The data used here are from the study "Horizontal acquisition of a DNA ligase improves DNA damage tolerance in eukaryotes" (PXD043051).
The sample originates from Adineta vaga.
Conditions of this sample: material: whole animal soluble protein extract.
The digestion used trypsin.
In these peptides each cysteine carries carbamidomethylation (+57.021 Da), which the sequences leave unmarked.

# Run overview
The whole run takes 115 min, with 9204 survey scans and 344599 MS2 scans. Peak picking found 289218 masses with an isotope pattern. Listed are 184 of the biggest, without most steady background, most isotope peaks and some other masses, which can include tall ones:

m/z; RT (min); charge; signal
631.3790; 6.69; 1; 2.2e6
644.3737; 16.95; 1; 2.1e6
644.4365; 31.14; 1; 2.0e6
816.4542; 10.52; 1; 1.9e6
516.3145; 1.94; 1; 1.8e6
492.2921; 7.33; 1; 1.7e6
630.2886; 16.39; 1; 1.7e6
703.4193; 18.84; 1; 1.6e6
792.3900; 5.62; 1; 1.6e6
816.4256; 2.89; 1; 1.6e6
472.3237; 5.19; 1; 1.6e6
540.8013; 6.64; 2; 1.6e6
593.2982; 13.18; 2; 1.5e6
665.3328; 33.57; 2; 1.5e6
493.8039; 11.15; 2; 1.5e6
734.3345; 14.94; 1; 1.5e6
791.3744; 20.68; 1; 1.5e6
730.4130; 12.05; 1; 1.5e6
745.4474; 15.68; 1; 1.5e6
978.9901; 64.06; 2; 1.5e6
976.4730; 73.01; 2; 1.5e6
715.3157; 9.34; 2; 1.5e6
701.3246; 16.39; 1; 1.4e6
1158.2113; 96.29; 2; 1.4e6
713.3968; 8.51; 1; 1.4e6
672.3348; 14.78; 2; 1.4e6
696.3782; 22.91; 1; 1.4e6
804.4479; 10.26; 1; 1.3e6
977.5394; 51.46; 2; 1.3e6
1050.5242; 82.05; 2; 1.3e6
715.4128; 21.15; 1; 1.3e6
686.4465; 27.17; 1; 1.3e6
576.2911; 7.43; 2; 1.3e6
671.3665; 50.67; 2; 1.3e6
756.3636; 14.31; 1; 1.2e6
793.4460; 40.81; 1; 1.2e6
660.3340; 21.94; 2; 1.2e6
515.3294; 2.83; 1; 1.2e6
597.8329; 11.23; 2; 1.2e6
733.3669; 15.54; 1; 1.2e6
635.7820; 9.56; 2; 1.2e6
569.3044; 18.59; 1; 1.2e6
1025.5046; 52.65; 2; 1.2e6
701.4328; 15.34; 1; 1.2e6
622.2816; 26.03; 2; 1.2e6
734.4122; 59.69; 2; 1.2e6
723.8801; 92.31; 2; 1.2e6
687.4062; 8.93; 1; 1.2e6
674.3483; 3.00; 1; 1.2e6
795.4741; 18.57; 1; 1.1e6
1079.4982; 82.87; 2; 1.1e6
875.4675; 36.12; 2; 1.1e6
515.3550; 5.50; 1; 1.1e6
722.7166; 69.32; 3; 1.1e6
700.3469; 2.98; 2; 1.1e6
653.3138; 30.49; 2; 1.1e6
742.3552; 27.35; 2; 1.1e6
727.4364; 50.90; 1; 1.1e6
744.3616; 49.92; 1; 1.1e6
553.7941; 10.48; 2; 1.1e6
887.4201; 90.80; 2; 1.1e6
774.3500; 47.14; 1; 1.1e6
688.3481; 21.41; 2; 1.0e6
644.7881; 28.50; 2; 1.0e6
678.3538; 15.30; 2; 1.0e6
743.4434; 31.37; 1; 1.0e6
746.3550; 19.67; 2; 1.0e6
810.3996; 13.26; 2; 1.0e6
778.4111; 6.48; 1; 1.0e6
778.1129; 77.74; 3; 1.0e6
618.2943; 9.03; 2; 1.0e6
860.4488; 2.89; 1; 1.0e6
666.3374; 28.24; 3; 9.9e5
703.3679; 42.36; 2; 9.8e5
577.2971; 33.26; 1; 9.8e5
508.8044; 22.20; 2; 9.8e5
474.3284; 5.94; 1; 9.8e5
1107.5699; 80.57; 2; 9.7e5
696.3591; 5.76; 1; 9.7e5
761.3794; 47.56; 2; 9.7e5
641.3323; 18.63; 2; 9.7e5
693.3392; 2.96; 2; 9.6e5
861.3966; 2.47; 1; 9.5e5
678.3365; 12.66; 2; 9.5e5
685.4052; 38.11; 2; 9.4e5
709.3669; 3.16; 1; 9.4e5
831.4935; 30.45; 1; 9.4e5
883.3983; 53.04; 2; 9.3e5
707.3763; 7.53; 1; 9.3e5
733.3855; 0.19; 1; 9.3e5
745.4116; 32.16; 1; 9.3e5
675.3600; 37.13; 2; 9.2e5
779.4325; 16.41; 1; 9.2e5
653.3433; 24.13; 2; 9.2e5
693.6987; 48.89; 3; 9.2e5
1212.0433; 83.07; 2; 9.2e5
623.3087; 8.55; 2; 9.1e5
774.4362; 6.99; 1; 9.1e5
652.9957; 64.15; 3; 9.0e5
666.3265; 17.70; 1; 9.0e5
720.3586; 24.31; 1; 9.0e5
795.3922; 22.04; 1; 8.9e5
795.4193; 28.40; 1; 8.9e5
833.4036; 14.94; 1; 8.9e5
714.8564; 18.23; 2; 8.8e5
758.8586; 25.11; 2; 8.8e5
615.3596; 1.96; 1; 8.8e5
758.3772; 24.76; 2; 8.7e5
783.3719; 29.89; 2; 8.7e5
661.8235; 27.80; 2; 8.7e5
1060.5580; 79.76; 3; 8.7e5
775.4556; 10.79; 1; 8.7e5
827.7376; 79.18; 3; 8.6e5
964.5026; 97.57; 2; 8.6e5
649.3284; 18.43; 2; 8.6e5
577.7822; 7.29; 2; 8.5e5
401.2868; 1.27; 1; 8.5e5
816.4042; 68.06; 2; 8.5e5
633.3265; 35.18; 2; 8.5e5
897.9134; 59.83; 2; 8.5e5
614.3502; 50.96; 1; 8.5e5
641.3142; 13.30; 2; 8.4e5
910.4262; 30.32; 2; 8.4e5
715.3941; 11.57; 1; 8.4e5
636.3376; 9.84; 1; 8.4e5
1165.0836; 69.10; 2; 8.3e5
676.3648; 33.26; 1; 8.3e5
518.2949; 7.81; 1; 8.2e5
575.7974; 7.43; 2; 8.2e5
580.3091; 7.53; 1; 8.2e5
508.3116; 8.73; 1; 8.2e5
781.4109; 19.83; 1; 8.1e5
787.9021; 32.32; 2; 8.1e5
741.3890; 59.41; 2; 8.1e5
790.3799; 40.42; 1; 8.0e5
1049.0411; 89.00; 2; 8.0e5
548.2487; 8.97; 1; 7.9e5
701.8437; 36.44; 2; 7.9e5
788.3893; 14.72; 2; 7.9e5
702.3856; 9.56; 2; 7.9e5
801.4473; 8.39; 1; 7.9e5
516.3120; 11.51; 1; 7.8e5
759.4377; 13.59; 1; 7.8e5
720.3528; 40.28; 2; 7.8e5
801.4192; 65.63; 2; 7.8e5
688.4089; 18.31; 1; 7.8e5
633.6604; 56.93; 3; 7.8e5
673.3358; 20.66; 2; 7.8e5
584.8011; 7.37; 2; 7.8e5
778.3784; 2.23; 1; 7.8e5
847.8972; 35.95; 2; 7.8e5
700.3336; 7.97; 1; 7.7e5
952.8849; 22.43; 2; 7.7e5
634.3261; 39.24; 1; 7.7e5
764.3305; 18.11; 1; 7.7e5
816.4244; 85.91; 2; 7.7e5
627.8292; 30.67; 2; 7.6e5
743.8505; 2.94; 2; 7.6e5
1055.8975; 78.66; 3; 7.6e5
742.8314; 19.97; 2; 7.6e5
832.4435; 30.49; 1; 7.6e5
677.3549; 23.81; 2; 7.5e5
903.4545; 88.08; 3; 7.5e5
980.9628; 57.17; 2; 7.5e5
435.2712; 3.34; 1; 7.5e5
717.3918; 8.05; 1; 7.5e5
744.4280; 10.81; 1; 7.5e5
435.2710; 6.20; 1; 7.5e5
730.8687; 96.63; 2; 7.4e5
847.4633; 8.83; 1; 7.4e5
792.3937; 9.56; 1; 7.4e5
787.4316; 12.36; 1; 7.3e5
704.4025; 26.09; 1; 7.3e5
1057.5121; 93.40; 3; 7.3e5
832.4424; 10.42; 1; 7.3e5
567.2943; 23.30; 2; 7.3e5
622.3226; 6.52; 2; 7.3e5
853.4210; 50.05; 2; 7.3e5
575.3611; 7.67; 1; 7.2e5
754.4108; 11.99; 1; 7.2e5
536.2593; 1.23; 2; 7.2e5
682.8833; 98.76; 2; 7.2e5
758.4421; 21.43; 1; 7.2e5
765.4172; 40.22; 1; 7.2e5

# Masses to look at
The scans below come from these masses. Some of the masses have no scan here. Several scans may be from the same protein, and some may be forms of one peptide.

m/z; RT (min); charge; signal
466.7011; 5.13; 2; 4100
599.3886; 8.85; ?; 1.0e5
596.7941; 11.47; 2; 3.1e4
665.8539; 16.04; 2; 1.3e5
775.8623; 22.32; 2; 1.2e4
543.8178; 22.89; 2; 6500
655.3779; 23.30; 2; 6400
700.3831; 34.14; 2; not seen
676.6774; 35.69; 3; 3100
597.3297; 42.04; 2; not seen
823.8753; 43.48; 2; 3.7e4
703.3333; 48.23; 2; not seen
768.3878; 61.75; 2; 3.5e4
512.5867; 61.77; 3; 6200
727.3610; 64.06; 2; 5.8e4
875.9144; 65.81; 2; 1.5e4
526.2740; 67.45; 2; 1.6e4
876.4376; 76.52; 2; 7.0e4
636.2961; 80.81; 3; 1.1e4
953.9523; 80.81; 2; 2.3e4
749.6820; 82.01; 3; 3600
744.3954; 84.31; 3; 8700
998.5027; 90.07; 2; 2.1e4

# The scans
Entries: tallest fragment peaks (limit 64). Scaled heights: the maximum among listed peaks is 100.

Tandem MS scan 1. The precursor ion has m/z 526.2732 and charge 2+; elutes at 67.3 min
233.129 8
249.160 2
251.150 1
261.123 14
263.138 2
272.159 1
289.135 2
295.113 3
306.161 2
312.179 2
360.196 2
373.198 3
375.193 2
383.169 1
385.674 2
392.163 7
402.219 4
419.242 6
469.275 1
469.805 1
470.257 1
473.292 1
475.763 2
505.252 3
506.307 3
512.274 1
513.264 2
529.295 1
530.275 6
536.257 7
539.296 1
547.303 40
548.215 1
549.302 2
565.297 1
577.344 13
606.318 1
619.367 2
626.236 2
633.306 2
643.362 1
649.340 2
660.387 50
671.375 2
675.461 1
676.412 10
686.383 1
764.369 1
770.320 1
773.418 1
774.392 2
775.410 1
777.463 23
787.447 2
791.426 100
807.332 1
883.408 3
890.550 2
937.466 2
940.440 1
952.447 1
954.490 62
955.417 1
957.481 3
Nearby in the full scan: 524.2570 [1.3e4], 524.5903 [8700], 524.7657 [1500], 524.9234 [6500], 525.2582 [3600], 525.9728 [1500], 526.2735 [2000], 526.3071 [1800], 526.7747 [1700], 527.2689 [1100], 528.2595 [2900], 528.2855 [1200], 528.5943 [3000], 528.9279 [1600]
Fragment matches: y2 at 306.161, y3 at 419.242, y4 at 547.303, y5 at 660.387, y6 at 791.426, y7 at 954.490, b2 at 261.123, b3 at 392.163, b4 at 505.252, b5 at 633.306, y2-NH3 at 289.135, y3-NH3 at 402.219, y4-H2O at 529.295, y4-NH3 at 530.275, y5-NH3 at 643.362, y6-NH3 at 774.392, y7-NH3 at 937.466, a2 at 233.129, internal YM at 295.113, internal YMIQ at 536.257
Suggested sequence: PYMIQIMR
Estimated probability: 0.99
Runners-up: -

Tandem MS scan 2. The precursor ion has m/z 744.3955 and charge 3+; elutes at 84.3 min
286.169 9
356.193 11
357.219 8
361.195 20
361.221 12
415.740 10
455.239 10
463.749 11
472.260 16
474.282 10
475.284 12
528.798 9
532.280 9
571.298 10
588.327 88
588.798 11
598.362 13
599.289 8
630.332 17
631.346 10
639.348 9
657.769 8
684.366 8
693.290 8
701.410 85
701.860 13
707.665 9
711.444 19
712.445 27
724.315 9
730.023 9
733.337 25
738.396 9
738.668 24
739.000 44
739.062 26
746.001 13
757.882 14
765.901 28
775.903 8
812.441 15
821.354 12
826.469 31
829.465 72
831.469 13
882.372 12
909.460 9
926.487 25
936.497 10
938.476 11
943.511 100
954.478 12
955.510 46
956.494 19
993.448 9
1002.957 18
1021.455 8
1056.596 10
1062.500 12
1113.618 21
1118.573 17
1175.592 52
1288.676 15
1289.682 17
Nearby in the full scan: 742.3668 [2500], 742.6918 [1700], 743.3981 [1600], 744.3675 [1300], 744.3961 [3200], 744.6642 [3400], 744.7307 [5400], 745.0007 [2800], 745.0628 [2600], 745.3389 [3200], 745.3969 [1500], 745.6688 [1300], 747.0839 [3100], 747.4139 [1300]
Fragment matches: -
Suggested sequence: unassigned

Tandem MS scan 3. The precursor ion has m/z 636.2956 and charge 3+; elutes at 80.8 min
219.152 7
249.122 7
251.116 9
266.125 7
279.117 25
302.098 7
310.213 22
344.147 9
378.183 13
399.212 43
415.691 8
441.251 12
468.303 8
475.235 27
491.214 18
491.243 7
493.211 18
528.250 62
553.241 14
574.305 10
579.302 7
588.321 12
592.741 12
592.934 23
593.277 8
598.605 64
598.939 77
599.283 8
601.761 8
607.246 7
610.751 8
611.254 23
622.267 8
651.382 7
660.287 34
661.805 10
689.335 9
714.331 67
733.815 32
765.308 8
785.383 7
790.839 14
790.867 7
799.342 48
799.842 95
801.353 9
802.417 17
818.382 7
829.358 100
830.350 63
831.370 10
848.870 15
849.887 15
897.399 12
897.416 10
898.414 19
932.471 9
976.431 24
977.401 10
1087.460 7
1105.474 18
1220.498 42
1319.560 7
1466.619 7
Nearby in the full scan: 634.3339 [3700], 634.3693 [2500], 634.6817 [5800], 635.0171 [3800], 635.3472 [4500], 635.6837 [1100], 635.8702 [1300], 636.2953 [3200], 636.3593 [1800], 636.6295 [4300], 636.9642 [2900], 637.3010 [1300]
Fragment matches: y3 at 399.212, y4 at 528.250, y5 at 714.331, y6 at 829.358, y7 at 976.431, y8 at 1105.474, y8^2 at 553.241, y9 at 1220.498, y9^2 at 610.751, y10 at 1319.560, y10^2 at 660.287, y11 at 1466.619, y11^2 at 733.815, y12^2 at 799.342, y13^2 at 848.870, y14^2 at 897.399, y14^3 at 598.605, b3 at 310.213, b4 at 441.251, b5 at 588.321, b7 at 802.417, y8-H2O at 1087.460, y12-NH3^2 at 790.839, internal MF at 279.117, internal VDE at 344.147, internal VMF at 378.183, internal PVMF at 475.235, internal FVDE at 491.214, internal MFVD at 493.211, internal PVMFV at 574.305, internal PVMFVD at 689.335, y14^3 isotope at 598.939
Suggested sequence: LPVMFVDEFDWEHSR
Estimated probability: 0.99
Runners-up: -

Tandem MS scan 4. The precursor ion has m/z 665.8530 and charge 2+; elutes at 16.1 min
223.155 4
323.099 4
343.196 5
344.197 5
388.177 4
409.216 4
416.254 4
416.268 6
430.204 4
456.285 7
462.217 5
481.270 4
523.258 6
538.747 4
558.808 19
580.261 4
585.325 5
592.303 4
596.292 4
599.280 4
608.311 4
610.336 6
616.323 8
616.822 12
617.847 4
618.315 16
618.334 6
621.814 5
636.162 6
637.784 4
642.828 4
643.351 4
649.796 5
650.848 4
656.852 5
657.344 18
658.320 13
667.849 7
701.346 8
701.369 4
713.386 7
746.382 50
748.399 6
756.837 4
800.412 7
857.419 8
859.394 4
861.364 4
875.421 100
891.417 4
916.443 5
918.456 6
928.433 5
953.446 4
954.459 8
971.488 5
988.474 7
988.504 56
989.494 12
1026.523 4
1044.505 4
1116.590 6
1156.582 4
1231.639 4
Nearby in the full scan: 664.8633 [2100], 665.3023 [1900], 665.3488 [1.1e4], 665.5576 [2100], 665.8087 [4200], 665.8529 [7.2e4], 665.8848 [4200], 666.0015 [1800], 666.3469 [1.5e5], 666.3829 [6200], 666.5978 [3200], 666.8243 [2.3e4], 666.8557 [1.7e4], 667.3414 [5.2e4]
Fragment matches: y3 at 416.268, y5 at 618.315, y6 at 746.382, y7 at 875.421, y8 at 988.504, y9 at 1116.590, y9^2 at 558.808, y10 at 1231.639, y10^2 at 616.323, b3 at 343.196, b4 at 456.285, b5 at 585.325, b6 at 713.386, b7 at 800.412, b10 at 1156.582, y7-H2O at 857.419, y8-NH3 at 971.488, prec-H2O^2 at 656.852, prec-NH3^2 at 657.344, y10^2 isotope at 616.822
Suggested sequence: VDKLEQSDQLR
Estimated probability: 0.99
Runners-up: -

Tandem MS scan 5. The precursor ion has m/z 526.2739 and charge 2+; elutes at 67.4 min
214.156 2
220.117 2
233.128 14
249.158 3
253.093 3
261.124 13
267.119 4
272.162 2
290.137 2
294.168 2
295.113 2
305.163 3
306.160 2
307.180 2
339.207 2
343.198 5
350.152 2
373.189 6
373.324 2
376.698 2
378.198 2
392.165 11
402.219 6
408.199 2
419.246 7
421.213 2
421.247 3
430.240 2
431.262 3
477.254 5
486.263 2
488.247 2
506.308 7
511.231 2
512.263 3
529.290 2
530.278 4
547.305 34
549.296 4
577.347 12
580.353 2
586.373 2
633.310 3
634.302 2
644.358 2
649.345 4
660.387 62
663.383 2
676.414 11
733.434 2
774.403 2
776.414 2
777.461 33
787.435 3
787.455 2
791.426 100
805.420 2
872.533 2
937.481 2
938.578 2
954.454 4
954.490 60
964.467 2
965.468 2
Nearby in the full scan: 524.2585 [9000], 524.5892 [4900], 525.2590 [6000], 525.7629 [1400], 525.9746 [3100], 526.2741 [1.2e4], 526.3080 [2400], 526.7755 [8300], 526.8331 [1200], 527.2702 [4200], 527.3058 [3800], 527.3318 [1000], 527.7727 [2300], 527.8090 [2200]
The same precursor as scan 1 and at about the same time. Shared peaks include scan 1's b3, b5, y2, y3, y4, y5, y6 and y7.
Fragment matches: y2 at 306.160, y3 at 419.246, y4 at 547.305, y5 at 660.387, y6 at 791.426, y7 at 954.490, b2 at 261.124, b3 at 392.165, b5 at 633.310, y3-NH3 at 402.219, y4-H2O at 529.290, y4-NH3 at 530.278, y6-NH3 at 774.403, a2 at 233.128, internal YM-CO at 267.119, internal YM at 295.113, internal MIQ at 373.189, internal YMI at 408.199
Suggested sequence: PYMIQIMR
Estimated probability: 0.99
Runners-up: -

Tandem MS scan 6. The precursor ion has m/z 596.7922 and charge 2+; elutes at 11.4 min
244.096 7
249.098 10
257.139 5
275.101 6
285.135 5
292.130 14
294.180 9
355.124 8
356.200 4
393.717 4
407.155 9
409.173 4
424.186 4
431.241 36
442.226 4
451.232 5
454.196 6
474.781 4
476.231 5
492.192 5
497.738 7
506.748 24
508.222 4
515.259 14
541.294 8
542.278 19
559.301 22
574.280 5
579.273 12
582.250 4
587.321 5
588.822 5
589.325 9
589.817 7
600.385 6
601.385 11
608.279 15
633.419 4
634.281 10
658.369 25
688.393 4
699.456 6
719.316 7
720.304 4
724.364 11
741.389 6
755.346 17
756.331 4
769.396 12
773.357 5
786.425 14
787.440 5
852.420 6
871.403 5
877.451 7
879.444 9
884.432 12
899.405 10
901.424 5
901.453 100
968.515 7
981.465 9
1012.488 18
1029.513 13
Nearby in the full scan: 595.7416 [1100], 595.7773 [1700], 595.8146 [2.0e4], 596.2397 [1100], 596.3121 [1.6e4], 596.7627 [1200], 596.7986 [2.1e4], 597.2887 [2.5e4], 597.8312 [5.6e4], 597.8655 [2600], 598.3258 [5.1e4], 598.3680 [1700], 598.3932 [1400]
Fragment matches: y2 at 294.180, y3 at 431.241, y4 at 559.301, y5 at 658.369, y6 at 786.425, y6^2 at 393.717, y7 at 901.453, y7^2 at 451.232, y8 at 1029.513, y8^2 at 515.259, b2 at 292.130, b3 at 407.155, b5 at 634.281, b7 at 899.405, y4-NH3 at 542.278, y6-NH3 at 769.396, y7-NH3 at 884.432, y7-H2O^2 at 442.226, y8-NH3 at 1012.488, y8-NH3^2 at 506.748, b2-NH3 at 275.101, a7 at 871.403, internal HF-CO at 257.139, internal HF at 285.135
Suggested sequence: YQDQVQHFK
Estimated probability: 0.99
Runners-up: -

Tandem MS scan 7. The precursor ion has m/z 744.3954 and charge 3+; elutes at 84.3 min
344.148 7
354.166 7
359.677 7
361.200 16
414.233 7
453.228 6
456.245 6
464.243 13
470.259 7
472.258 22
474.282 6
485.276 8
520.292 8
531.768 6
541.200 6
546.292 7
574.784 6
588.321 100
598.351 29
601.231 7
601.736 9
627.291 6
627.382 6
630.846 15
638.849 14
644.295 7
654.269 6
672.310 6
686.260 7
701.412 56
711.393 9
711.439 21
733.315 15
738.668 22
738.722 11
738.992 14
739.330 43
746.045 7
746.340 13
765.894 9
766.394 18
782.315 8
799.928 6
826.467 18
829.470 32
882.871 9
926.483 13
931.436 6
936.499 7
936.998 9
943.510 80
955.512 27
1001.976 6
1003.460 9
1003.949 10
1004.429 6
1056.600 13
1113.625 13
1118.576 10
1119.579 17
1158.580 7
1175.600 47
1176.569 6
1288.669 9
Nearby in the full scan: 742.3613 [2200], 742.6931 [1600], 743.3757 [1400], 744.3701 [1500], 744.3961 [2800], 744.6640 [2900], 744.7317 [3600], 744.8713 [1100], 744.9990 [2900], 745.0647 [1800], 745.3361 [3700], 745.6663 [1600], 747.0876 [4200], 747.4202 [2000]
Fragment matches: -
Suggested sequence: no confident match

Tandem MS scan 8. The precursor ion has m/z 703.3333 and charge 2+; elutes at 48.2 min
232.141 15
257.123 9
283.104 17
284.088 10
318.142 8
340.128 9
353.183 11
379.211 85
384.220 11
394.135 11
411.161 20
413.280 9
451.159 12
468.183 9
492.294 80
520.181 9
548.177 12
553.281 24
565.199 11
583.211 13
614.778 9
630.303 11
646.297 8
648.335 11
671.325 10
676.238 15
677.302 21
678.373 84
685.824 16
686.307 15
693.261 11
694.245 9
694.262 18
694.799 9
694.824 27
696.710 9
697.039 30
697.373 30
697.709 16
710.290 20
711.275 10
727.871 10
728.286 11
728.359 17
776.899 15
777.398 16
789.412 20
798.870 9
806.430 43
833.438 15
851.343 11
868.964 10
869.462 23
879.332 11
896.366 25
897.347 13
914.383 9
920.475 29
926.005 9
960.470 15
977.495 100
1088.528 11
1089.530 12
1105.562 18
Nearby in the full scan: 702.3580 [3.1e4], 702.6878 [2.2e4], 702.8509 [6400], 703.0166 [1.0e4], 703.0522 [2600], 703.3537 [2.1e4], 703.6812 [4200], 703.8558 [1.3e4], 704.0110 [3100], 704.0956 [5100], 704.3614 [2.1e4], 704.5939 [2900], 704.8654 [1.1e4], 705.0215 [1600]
Fragment matches: y2 at 232.141, y3 at 379.211, y4 at 492.294, y5 at 678.373, y6 at 806.430, y7 at 920.475, y8 at 977.495, y9 at 1105.562, y9^2 at 553.281, b8 at 914.383, y6-NH3 at 789.412, y8-NH3 at 960.470, y9-NH3 at 1088.528, y11-NH3^2 at 630.303, b3-H2O at 283.104, b3-NH3 at 284.088, b4-H2O at 411.161, b5-H2O at 468.183, b6-NH3 at 583.211, b7-H2O at 710.290, b7-NH3 at 711.275, b8-H2O at 896.366, b8-NH3 at 897.347, prec-NH3^2 at 694.824, y9-NH3 isotope at 1089.530
Suggested sequence: EGNQGNQWLFGR
Estimated probability: 0.99
Runners-up: -

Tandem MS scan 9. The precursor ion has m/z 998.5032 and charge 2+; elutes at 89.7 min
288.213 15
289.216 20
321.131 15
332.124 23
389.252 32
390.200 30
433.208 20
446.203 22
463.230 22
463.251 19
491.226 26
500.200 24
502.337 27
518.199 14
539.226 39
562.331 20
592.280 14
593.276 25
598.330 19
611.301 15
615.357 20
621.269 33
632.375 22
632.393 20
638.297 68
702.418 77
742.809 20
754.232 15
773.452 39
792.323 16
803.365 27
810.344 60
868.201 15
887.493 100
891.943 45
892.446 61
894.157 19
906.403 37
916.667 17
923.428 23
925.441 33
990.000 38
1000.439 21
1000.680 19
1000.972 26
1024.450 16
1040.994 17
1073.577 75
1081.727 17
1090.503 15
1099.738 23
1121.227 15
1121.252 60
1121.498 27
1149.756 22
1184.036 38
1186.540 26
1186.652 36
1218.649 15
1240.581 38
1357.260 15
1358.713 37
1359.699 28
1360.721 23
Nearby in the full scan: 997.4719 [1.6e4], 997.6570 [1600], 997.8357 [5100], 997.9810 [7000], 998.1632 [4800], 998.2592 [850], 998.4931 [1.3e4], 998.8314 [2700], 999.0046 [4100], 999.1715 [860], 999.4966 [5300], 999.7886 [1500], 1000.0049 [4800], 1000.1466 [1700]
Fragment matches: y3 at 389.252, y4 at 502.337, y6 at 702.418, y7 at 773.452, y8 at 887.493, y9 at 1073.577, b8 at 923.428, b8-NH3 at 906.403, internal NYNF at 539.226
Suggested sequence: INYNFGDVWNAAEITIR
Estimated probability: 0.90
Runners-up: -

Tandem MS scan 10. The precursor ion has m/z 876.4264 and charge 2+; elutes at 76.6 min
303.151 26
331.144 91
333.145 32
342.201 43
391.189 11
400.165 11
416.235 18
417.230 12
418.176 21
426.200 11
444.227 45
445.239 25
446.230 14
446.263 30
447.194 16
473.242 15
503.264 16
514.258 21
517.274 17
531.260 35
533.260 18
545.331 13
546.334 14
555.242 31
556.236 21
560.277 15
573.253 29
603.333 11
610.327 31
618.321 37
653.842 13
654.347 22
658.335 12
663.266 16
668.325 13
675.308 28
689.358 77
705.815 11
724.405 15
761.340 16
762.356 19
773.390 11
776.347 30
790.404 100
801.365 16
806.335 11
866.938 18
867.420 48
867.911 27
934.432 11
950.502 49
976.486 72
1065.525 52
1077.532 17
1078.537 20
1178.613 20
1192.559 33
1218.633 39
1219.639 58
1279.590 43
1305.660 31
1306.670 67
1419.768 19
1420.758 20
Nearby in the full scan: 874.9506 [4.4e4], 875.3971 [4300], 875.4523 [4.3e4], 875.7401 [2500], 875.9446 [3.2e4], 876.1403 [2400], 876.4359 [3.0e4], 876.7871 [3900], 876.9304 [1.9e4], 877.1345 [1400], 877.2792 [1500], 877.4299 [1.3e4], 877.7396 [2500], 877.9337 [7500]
Fragment matches: y5 at 517.274, y6 at 618.321, y7 at 689.358, y8 at 790.404, y9 at 976.486, y10 at 1077.532, y11 at 1192.559, y12 at 1279.590, y13^2 at 705.815, y14^2 at 762.356, b3 at 342.201, b4 at 473.242, b5 at 560.277, b6 at 675.308, b7 at 776.347, prec-H2O^2 at 867.420, prec-NH3^2 at 867.911, y10 isotope at 1078.537
Suggested sequence: LDLMSDTWTATDGLGR
Estimated probability: 0.99
Runners-up: -

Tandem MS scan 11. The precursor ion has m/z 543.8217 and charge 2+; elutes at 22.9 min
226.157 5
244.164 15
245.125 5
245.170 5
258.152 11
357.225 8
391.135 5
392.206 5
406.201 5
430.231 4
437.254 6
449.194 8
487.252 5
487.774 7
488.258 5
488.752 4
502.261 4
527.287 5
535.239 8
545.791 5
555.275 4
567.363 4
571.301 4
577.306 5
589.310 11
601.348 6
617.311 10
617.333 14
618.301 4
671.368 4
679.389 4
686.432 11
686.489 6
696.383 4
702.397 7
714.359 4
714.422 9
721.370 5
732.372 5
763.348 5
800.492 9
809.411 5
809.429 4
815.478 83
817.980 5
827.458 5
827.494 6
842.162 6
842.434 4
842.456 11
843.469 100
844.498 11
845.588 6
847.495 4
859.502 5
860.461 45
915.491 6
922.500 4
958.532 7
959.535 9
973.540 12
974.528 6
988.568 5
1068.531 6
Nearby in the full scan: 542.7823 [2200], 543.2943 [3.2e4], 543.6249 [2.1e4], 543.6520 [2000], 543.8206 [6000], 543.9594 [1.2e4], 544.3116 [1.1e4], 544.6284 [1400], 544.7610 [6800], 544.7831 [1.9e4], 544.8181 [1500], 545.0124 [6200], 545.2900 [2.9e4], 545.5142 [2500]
Fragment matches: y2 at 244.164, y5 at 617.333, y7 at 860.461, y8 at 973.540, b5 at 567.363, b6 at 714.422, b7 at 843.469, y4-H2O at 502.261, y7-H2O at 842.456, b8-H2O at 922.500, a6 at 686.432, a7 at 815.478, internal ISR at 357.225, internal SRPF at 488.258
Suggested sequence: LISRPFEPK
Estimated probability: 0.90
Runners-up: -

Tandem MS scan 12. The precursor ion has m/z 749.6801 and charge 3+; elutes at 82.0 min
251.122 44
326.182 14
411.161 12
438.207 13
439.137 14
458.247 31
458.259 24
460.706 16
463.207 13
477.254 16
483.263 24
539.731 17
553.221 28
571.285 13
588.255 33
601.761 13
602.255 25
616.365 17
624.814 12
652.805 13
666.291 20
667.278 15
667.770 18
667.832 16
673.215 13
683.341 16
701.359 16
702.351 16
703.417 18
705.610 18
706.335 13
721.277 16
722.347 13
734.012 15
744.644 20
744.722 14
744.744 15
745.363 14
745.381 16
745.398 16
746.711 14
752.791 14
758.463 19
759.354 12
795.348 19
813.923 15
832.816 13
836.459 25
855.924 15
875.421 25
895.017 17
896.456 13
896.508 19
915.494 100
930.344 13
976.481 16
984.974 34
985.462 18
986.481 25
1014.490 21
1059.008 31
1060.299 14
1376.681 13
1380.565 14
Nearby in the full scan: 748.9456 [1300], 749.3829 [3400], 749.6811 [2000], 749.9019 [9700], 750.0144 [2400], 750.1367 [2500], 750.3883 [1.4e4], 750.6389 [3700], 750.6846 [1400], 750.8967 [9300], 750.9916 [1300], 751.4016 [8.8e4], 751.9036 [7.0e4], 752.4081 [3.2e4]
Fragment matches: y4 at 477.254, y6 at 703.417, y8 at 915.494, y8^2 at 458.247, y16^2 at 984.974, b9^2 at 602.255, y15-NH3^2 at 896.456, a2 at 251.122
Suggested sequence: MFCVEHWNVEPDIICLGK
Estimated probability: 0.45
Runners-up: MFCVEHWNVEPDILCLGK (confidence 0.45)

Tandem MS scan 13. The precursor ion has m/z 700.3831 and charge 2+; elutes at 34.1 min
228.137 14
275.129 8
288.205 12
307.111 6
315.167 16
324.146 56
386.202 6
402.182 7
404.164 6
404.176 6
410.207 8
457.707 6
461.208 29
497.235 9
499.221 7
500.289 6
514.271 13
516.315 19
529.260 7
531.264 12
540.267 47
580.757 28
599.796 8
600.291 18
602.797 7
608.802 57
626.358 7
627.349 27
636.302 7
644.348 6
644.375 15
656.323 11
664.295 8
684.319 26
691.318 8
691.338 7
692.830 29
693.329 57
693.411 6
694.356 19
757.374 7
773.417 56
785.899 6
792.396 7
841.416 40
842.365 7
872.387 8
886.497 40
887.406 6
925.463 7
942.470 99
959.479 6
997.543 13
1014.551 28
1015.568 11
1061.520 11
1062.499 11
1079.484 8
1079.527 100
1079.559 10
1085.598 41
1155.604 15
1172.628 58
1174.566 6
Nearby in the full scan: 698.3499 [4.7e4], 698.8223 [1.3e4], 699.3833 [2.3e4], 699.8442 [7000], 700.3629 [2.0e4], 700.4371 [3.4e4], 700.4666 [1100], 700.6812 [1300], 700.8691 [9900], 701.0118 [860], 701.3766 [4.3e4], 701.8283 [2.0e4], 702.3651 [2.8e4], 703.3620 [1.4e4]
Fragment matches: y4 at 516.315, y5 at 644.375, y6 at 773.417, y7 at 886.497, y8 at 1014.551, y9 at 1085.598, y10 at 1172.628, b2 at 228.137, b3 at 315.167, b4 at 386.202, b6 at 627.349, y8-NH3 at 997.543, y10-NH3 at 1155.604, b5-NH3 at 497.235
Suggested sequence: NISAQIEQQQLK
Estimated probability: 0.99
Runners-up: -

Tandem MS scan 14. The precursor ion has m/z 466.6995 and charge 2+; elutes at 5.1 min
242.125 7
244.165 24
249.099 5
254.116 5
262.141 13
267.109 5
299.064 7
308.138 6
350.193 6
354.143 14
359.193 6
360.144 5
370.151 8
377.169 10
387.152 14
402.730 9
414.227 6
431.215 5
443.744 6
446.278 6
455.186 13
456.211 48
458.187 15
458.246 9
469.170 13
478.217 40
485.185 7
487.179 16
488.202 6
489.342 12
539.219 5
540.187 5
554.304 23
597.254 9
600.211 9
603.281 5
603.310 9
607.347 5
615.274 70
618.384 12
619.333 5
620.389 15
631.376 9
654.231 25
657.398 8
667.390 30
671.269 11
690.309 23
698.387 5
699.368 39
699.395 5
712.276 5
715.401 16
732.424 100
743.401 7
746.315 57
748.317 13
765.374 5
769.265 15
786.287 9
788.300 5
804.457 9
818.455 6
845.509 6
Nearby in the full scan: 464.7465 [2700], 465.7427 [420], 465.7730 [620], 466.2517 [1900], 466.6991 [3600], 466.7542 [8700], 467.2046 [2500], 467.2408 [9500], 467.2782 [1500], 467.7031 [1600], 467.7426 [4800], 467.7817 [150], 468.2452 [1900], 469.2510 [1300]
Fragment matches: y2 at 262.141, y3 at 377.169, y4 at 478.217, y5 at 615.274, y5^2 at 308.138, y6 at 746.315, b3 at 455.186, b5 at 671.269, b6 at 786.287, y3-NH3 at 360.144, y5-H2O at 597.254, prec-NH3^2 at 458.187, internal HTD at 354.143, internal HTDD at 469.170, internal MHTD at 485.185
Suggested sequence: WMHTDDK
Estimated probability: 0.95
Runners-up: -

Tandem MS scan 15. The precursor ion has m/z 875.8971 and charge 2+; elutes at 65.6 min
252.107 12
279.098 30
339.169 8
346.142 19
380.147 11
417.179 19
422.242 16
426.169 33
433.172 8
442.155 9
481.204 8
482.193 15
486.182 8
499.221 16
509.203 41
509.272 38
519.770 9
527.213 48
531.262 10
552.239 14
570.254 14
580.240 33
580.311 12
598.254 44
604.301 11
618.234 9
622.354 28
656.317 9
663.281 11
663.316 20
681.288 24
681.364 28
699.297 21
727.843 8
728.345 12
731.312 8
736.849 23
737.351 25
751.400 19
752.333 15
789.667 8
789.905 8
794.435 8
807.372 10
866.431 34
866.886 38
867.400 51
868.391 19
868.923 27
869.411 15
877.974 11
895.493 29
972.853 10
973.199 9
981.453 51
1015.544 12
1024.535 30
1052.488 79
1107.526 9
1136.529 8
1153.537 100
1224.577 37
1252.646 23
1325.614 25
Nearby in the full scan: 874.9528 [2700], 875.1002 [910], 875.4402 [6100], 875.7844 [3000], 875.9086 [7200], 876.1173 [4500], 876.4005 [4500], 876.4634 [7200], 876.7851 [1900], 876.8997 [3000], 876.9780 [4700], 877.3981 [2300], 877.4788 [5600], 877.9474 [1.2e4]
Fragment matches: y3 at 422.242, y4 at 509.272, y5 at 622.354, y6 at 751.400, y7 at 866.431, y8 at 981.453, y9 at 1052.488, y10 at 1153.537, y11 at 1224.577, y12 at 1325.614, y12^2 at 663.316, y13^2 at 736.849, b2 at 279.098, b3 at 426.169, b4 at 527.213, b5 at 598.254, b6 at 699.297, y13-H2O^2 at 727.843, y13-NH3^2 at 728.345, b4-H2O at 509.203, b5-H2O at 580.240, b6-H2O at 681.288, b7-H2O at 752.333, a4 at 499.221, a5 at 570.254, prec-H2O^2 at 866.886, y13^2 isotope at 737.351
Suggested sequence: YDFTATADDELSFQK
Estimated probability: 0.99
Runners-up: -

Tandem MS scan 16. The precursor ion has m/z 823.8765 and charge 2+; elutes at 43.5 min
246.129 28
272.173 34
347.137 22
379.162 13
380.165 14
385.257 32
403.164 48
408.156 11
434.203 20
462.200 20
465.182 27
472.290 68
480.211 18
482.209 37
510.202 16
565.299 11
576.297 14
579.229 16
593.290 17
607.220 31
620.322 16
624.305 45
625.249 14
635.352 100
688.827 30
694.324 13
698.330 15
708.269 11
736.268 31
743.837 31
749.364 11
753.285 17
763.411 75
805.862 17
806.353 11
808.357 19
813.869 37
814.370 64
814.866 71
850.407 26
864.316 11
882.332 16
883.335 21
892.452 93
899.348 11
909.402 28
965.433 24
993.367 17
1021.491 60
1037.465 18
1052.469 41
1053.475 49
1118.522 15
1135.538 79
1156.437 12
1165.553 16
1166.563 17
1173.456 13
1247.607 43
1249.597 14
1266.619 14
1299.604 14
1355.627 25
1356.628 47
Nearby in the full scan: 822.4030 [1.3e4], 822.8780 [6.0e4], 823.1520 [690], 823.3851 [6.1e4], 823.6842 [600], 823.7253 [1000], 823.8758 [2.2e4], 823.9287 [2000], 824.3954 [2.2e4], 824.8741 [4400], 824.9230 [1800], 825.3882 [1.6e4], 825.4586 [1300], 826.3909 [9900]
Fragment matches: -
Suggested sequence: unidentified
Some peaks fit a peptide that may have been co-isolated: TGMGYNEEQYSLPR, 2+, precursor 822.87. Ions: y2 at 272.173, b4 at 347.137, y3 at 385.257, y4 at 472.290, b5 at 510.202, y5 at 635.352, b7 at 753.285, y6 at 763.411, b8 at 882.332, y7 at 892.452, y8 at 1021.491, y9 at 1135.538, b10 at 1173.456, y11 at 1355.627

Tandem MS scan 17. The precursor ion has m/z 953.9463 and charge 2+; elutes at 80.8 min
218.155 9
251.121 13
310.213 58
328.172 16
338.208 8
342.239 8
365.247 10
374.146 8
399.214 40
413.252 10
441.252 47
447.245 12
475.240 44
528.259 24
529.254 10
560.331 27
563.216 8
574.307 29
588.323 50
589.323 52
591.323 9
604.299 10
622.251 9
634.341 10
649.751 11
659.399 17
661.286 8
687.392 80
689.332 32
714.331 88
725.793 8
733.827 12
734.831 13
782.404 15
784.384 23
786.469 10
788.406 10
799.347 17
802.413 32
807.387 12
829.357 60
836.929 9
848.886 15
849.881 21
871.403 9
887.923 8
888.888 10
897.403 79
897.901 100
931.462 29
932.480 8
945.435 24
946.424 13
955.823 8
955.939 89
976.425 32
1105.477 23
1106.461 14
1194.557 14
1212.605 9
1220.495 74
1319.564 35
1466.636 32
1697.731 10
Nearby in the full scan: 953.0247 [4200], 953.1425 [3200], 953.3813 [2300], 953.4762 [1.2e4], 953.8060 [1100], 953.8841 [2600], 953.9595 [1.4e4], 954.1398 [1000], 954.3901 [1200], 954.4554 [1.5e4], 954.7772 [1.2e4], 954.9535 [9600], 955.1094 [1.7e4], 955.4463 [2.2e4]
The same neutral mass as scan 3, in a different charge state and at about the same time. Recurring here: scan 3's y8, y9, y10, y11, y11^2, y12^2, y13^2 and y14^2.
Fragment matches: y3 at 399.214, y4 at 528.259, y5 at 714.331, y6 at 829.357, y7 at 976.425, y8 at 1105.477, y9 at 1220.495, y10 at 1319.564, y11 at 1466.636, y11^2 at 733.827, y12^2 at 799.347, y13^2 at 848.886, y14^2 at 897.403, b3 at 310.213, b4 at 441.252, b5 at 588.323, b6 at 687.392, b7 at 802.413, b8 at 931.462, y14-NH3^2 at 888.888, a5 at 560.331, a6 at 659.399, prec-NH3^2 at 945.435, internal PVM at 328.172, internal PVMF at 475.240, internal PVMFV at 574.307, internal PVMFVD at 689.332, y14^2 isotope at 897.901
Suggested sequence: LPVMFVDEFDWEHSR
Estimated probability: 0.99
Runners-up: -

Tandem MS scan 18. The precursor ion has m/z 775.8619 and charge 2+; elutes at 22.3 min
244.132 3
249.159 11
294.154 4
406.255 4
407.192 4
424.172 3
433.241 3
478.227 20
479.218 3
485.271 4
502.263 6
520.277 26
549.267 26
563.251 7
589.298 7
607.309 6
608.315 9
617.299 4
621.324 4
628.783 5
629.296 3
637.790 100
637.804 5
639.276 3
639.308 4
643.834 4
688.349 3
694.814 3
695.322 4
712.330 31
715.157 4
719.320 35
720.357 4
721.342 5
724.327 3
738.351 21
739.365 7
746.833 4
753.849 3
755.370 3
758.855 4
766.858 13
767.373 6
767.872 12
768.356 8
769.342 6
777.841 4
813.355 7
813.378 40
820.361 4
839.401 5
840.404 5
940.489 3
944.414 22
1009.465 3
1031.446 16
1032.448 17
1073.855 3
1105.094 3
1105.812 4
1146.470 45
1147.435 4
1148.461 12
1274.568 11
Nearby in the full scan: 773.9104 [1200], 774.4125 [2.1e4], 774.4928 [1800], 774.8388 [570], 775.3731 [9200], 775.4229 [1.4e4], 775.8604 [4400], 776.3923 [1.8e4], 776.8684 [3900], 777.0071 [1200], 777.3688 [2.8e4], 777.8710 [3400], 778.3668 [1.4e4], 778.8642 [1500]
Fragment matches: y4 at 478.227, y5 at 549.267, y6 at 712.330, y7 at 813.378, y7^2 at 407.192, y8 at 944.414, y9 at 1031.446, y10 at 1146.470, y11 at 1274.568, y11^2 at 637.790, y12^2 at 719.320, b4 at 520.277, b5 at 607.309, b6 at 738.351, b7 at 839.401, y11-H2O^2 at 628.783, b4-H2O at 502.263, b5-H2O at 589.298, a2 at 249.159, prec-H2O^2 at 766.858, b7 isotope at 840.404, y9 isotope at 1032.448
Suggested sequence: LYKDSMTYASESR
Estimated probability: 0.99
Runners-up: -

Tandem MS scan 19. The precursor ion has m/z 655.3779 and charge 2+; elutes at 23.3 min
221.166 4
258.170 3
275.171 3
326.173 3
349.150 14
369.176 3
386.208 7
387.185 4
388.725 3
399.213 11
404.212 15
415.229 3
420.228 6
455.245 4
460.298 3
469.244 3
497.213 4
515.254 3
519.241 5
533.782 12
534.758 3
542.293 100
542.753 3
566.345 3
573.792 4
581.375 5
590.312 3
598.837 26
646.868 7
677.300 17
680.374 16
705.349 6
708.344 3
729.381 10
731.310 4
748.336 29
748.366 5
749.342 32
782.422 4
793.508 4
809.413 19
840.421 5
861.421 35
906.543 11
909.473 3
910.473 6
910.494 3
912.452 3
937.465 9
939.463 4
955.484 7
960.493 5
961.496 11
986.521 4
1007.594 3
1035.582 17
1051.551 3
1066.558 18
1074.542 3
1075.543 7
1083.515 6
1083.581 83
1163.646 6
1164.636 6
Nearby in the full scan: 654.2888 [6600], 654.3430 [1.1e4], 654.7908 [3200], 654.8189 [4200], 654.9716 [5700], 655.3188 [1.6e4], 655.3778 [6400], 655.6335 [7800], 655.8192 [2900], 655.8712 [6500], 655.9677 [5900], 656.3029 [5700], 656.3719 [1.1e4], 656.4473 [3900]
Fragment matches: y2 at 275.171, y3 at 404.212, y4 at 519.241, y6 at 729.381, y8 at 986.521, y9 at 1083.581, y9^2 at 542.293, y10^2 at 598.837, b5 at 581.375, b8 at 906.543, b9 at 1035.582, b10 at 1163.646, y3-H2O at 386.208, y3-NH3 at 387.185, y9-NH3 at 1066.558, y9-NH3^2 at 533.782, y10-NH3^2 at 590.312, a9 at 1007.594, prec-NH3^2 at 646.868, internal PID at 326.173, internal PTRPID at 680.374
Suggested sequence: ILPTRPIDEQK
Estimated probability: 0.99
Runners-up: -

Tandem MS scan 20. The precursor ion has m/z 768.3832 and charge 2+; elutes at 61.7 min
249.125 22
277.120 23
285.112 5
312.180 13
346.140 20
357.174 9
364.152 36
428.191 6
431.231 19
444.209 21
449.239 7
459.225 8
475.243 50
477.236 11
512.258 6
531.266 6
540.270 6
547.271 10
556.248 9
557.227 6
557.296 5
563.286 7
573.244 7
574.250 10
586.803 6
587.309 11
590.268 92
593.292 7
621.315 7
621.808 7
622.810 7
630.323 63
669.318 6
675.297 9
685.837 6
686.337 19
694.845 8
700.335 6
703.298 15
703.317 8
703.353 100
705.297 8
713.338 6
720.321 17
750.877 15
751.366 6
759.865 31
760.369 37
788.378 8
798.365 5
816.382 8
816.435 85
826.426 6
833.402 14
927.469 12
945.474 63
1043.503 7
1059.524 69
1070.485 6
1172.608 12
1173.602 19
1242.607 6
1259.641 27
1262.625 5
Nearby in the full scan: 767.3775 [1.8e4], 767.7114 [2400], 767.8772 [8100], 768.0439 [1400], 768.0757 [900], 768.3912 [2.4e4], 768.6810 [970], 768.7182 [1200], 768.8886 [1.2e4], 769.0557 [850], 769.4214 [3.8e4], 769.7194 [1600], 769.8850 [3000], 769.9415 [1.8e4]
Fragment matches: y2 at 312.180, y3 at 475.243, y4 at 590.268, y5 at 703.353, y6 at 816.435, y7 at 945.474, y8 at 1059.524, y9 at 1172.608, y9^2 at 586.803, y10 at 1259.641, y10^2 at 630.323, y11^2 at 694.845, b2 at 277.120, b3 at 364.152, b4 at 477.236, b6 at 720.321, b7 at 833.402, y4-NH3 at 573.244, y7-H2O at 927.469, y10-NH3 at 1242.607, y10-H2O^2 at 621.315, y10-NH3^2 at 621.808, y11-H2O^2 at 685.837, b3-H2O at 346.140, b4-H2O at 459.225, b5-NH3 at 574.250, b6-NH3 at 703.298, b7-NH3 at 816.382, b9-H2O at 1043.503, a2 at 249.125, a4 at 449.239, prec-NH3^2 at 759.865, internal ESIN at 444.209, prec-NH3^2 isotope at 760.369
Suggested sequence: FESINELIDYHR
Estimated probability: 0.99
Runners-up: -

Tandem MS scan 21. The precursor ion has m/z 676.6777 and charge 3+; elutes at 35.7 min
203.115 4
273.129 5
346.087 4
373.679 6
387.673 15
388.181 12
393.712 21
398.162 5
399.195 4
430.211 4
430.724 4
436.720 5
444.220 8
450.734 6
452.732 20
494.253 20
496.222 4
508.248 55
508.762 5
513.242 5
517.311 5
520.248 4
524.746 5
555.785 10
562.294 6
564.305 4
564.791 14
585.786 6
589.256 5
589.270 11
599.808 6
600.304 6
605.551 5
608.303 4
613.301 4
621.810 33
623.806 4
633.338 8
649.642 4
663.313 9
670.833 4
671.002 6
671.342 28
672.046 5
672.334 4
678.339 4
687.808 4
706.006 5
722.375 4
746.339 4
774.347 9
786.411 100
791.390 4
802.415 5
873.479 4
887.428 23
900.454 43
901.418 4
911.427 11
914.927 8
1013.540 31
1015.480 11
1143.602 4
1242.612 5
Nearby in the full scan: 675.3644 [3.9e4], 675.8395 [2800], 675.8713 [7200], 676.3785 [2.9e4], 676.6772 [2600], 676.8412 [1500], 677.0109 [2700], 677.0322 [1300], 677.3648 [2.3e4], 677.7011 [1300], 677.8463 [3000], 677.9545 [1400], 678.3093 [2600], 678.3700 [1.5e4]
Fragment matches: y4 at 517.311, y8 at 900.454, y8^2 at 450.734, y9 at 1013.540, b4 at 589.270, b6 at 774.347, b6^2 at 387.673, b7 at 887.428, b7^2 at 444.220, b8 at 1015.480, b8^2 at 508.248, b9^2 at 564.791, b11^2 at 670.833, y6-NH3 at 671.342, y10-H2O^2 at 562.294, b9-H2O^2 at 555.785, b10-H2O^2 at 613.301, prec-NH3^3 at 671.002
Suggested sequence: HWQHGQLQIDPGNQITR
Estimated probability: 0.90
Runners-up: -

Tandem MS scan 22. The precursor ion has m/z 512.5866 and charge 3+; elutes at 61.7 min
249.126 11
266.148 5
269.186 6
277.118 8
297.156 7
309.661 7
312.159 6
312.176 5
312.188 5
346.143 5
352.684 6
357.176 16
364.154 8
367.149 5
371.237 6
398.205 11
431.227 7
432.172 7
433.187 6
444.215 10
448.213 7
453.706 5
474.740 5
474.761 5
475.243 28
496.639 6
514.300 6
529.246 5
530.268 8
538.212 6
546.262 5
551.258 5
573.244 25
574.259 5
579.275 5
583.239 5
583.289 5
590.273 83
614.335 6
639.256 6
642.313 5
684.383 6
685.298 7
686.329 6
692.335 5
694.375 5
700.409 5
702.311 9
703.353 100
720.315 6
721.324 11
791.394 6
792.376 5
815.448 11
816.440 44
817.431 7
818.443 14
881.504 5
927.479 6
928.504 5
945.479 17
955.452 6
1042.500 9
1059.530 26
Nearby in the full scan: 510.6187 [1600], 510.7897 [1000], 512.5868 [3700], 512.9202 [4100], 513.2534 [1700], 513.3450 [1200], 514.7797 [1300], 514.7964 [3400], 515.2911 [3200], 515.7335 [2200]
The same neutral mass as scan 20, at another charge and at about the same time. Shared peaks include that scan's b6, y2, y3, y4, y5, y6, y7 and y8.
Fragment matches: y2 at 312.176, y3 at 475.243, y4 at 590.273, y5 at 703.353, y6 at 816.440, y7 at 945.479, y8 at 1059.530, y8^2 at 530.268, b2 at 277.118, b3 at 364.154, b6 at 720.315, y4-NH3 at 573.244, y5-NH3 at 686.329, y7-H2O at 927.479, y8-NH3 at 1042.500, b3-H2O at 346.143, b5-NH3 at 574.259, b6-H2O at 702.311, a2 at 249.126, internal INE at 357.176, internal IDYH at 529.246
Suggested sequence: FESINELIDYHR
Estimated probability: 0.99
Runners-up: -

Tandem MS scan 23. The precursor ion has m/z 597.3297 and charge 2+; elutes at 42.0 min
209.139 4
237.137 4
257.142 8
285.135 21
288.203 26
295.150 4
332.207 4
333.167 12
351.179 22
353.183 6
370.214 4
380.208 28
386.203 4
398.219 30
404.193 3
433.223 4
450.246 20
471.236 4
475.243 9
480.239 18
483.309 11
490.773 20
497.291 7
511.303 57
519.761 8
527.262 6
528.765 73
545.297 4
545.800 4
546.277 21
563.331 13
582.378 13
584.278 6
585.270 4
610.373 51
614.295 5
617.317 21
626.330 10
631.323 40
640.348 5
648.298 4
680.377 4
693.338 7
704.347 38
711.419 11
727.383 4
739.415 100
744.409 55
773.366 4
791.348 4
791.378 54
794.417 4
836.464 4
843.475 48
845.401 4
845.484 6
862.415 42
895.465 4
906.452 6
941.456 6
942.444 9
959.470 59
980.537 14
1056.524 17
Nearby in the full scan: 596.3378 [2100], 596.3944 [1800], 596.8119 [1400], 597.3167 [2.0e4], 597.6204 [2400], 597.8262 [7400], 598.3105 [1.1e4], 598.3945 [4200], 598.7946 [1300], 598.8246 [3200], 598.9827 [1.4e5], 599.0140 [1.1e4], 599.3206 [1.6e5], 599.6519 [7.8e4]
Fragment matches: y2 at 288.203, y5 at 631.323, y6 at 744.409, y7 at 843.475, y8 at 980.537, y8^2 at 490.773, b3 at 351.179, b4 at 450.246, b5 at 563.331, b8 at 906.452, y3-NH3 at 386.203, y5-NH3 at 614.295, y6-NH3 at 727.383, b3-H2O at 333.167, b4-NH3 at 433.223
Suggested sequence: NVHVLPMDIR
Estimated probability: 0.99
Runners-up: -

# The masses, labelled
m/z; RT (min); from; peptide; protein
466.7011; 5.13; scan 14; WMHTDDK; Elongation factor Ts, mitochondrial (A0A813PPL1)
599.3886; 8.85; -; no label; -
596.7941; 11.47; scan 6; YQDQVQHFK; Uncharacterized protein (A0A816FLX7)
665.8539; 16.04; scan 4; VDKLEQSDQLR; Clathrin heavy chain (A0A818KBX3)
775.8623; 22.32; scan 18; LYKDSMTYASESR; Clathrin heavy chain (A0A818KBX3)
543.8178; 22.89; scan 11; LISRPFEPK; Uncharacterized protein (A0A818KR39)
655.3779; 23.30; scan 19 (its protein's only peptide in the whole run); ILPTRPIDEQK; cGMP-dependent protein kinase interacting domain-containing protein (A0A815GHB7) (rests on one peptide)
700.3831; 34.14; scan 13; NISAQIEQQQLK; Elongation factor Ts, mitochondrial (A0A813PPL1)
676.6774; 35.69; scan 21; HWQHGQLQIDPGNQITR; Uncharacterized protein (A0A818KR39)
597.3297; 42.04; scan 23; NVHVLPMDIR; Elongation factor Ts, mitochondrial (A0A813PPL1)
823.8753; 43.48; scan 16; no label; -
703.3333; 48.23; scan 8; EGNQGNQWLFGR; Uncharacterized protein (A0A818KR39)
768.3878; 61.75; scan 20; FESINELIDYHR; Uncharacterized protein (A0A816FLX7)
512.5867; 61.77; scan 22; FESINELIDYHR; Uncharacterized protein (A0A816FLX7)
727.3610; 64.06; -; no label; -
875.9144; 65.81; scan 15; YDFTATADDELSFQK; Uncharacterized protein (A0A816FLX7)
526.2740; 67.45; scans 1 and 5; PYMIQIMR; Clathrin heavy chain (A0A818KBX3)
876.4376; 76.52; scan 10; LDLMSDTWTATDGLGR; Uncharacterized protein (A0A815CP04)
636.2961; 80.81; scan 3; LPVMFVDEFDWEHSR; Uncharacterized protein (A0A815CP04)
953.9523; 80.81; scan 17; LPVMFVDEFDWEHSR; Uncharacterized protein (A0A815CP04)
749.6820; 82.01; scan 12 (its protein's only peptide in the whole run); MFCVEHWNVEPDIICLGK (I or L uncertain); Putrescine aminotransferase (A0A814E665) (rests on one peptide)
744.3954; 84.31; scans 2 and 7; no label; -
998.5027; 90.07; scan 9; INYNFGDVWNAAEITIR; Uncharacterized protein (A0A818KR39)

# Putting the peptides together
- Scans 1, 4, 5 and 18: 3 peptides of Clathrin heavy chain (IZO911_LOCUS37828, A0A818KBX3, Adineta steineri). These scans cover residues 1533-1545, 1597-1604 and 1610-1620 of its 1672 residues.
- Scans 3, 10 and 17: 2 peptides of Uncharacterized protein (EDS130_LOCUS29853, A0A815CP04, Adineta ricciae). These scans cover residues 19-34 and 337-351 of its 588 residues.
- Scans 6, 15, 20 and 22: 3 peptides of Uncharacterized protein (XAT740_LOCUS57283, A0A816FLX7, Adineta ricciae). These scans cover residues 7-21, 107-115 and 131-142 of its 253 residues.
- Scans 8, 9, 11 and 21: 4 peptides of Uncharacterized protein (OXD698_LOCUS4389, A0A818KR39, Adineta steineri). These scans cover residues 326-342, 2075-2091, 5087-5098 and 5786-5794 of its 8556 residues.
- Scans 13, 14 and 23: 3 peptides of Elongation factor Ts, mitochondrial (EDS130_LOCUS2543, A0A813PPL1, Adineta ricciae). These scans cover residues 291-312 and 468-474 of its 501 residues.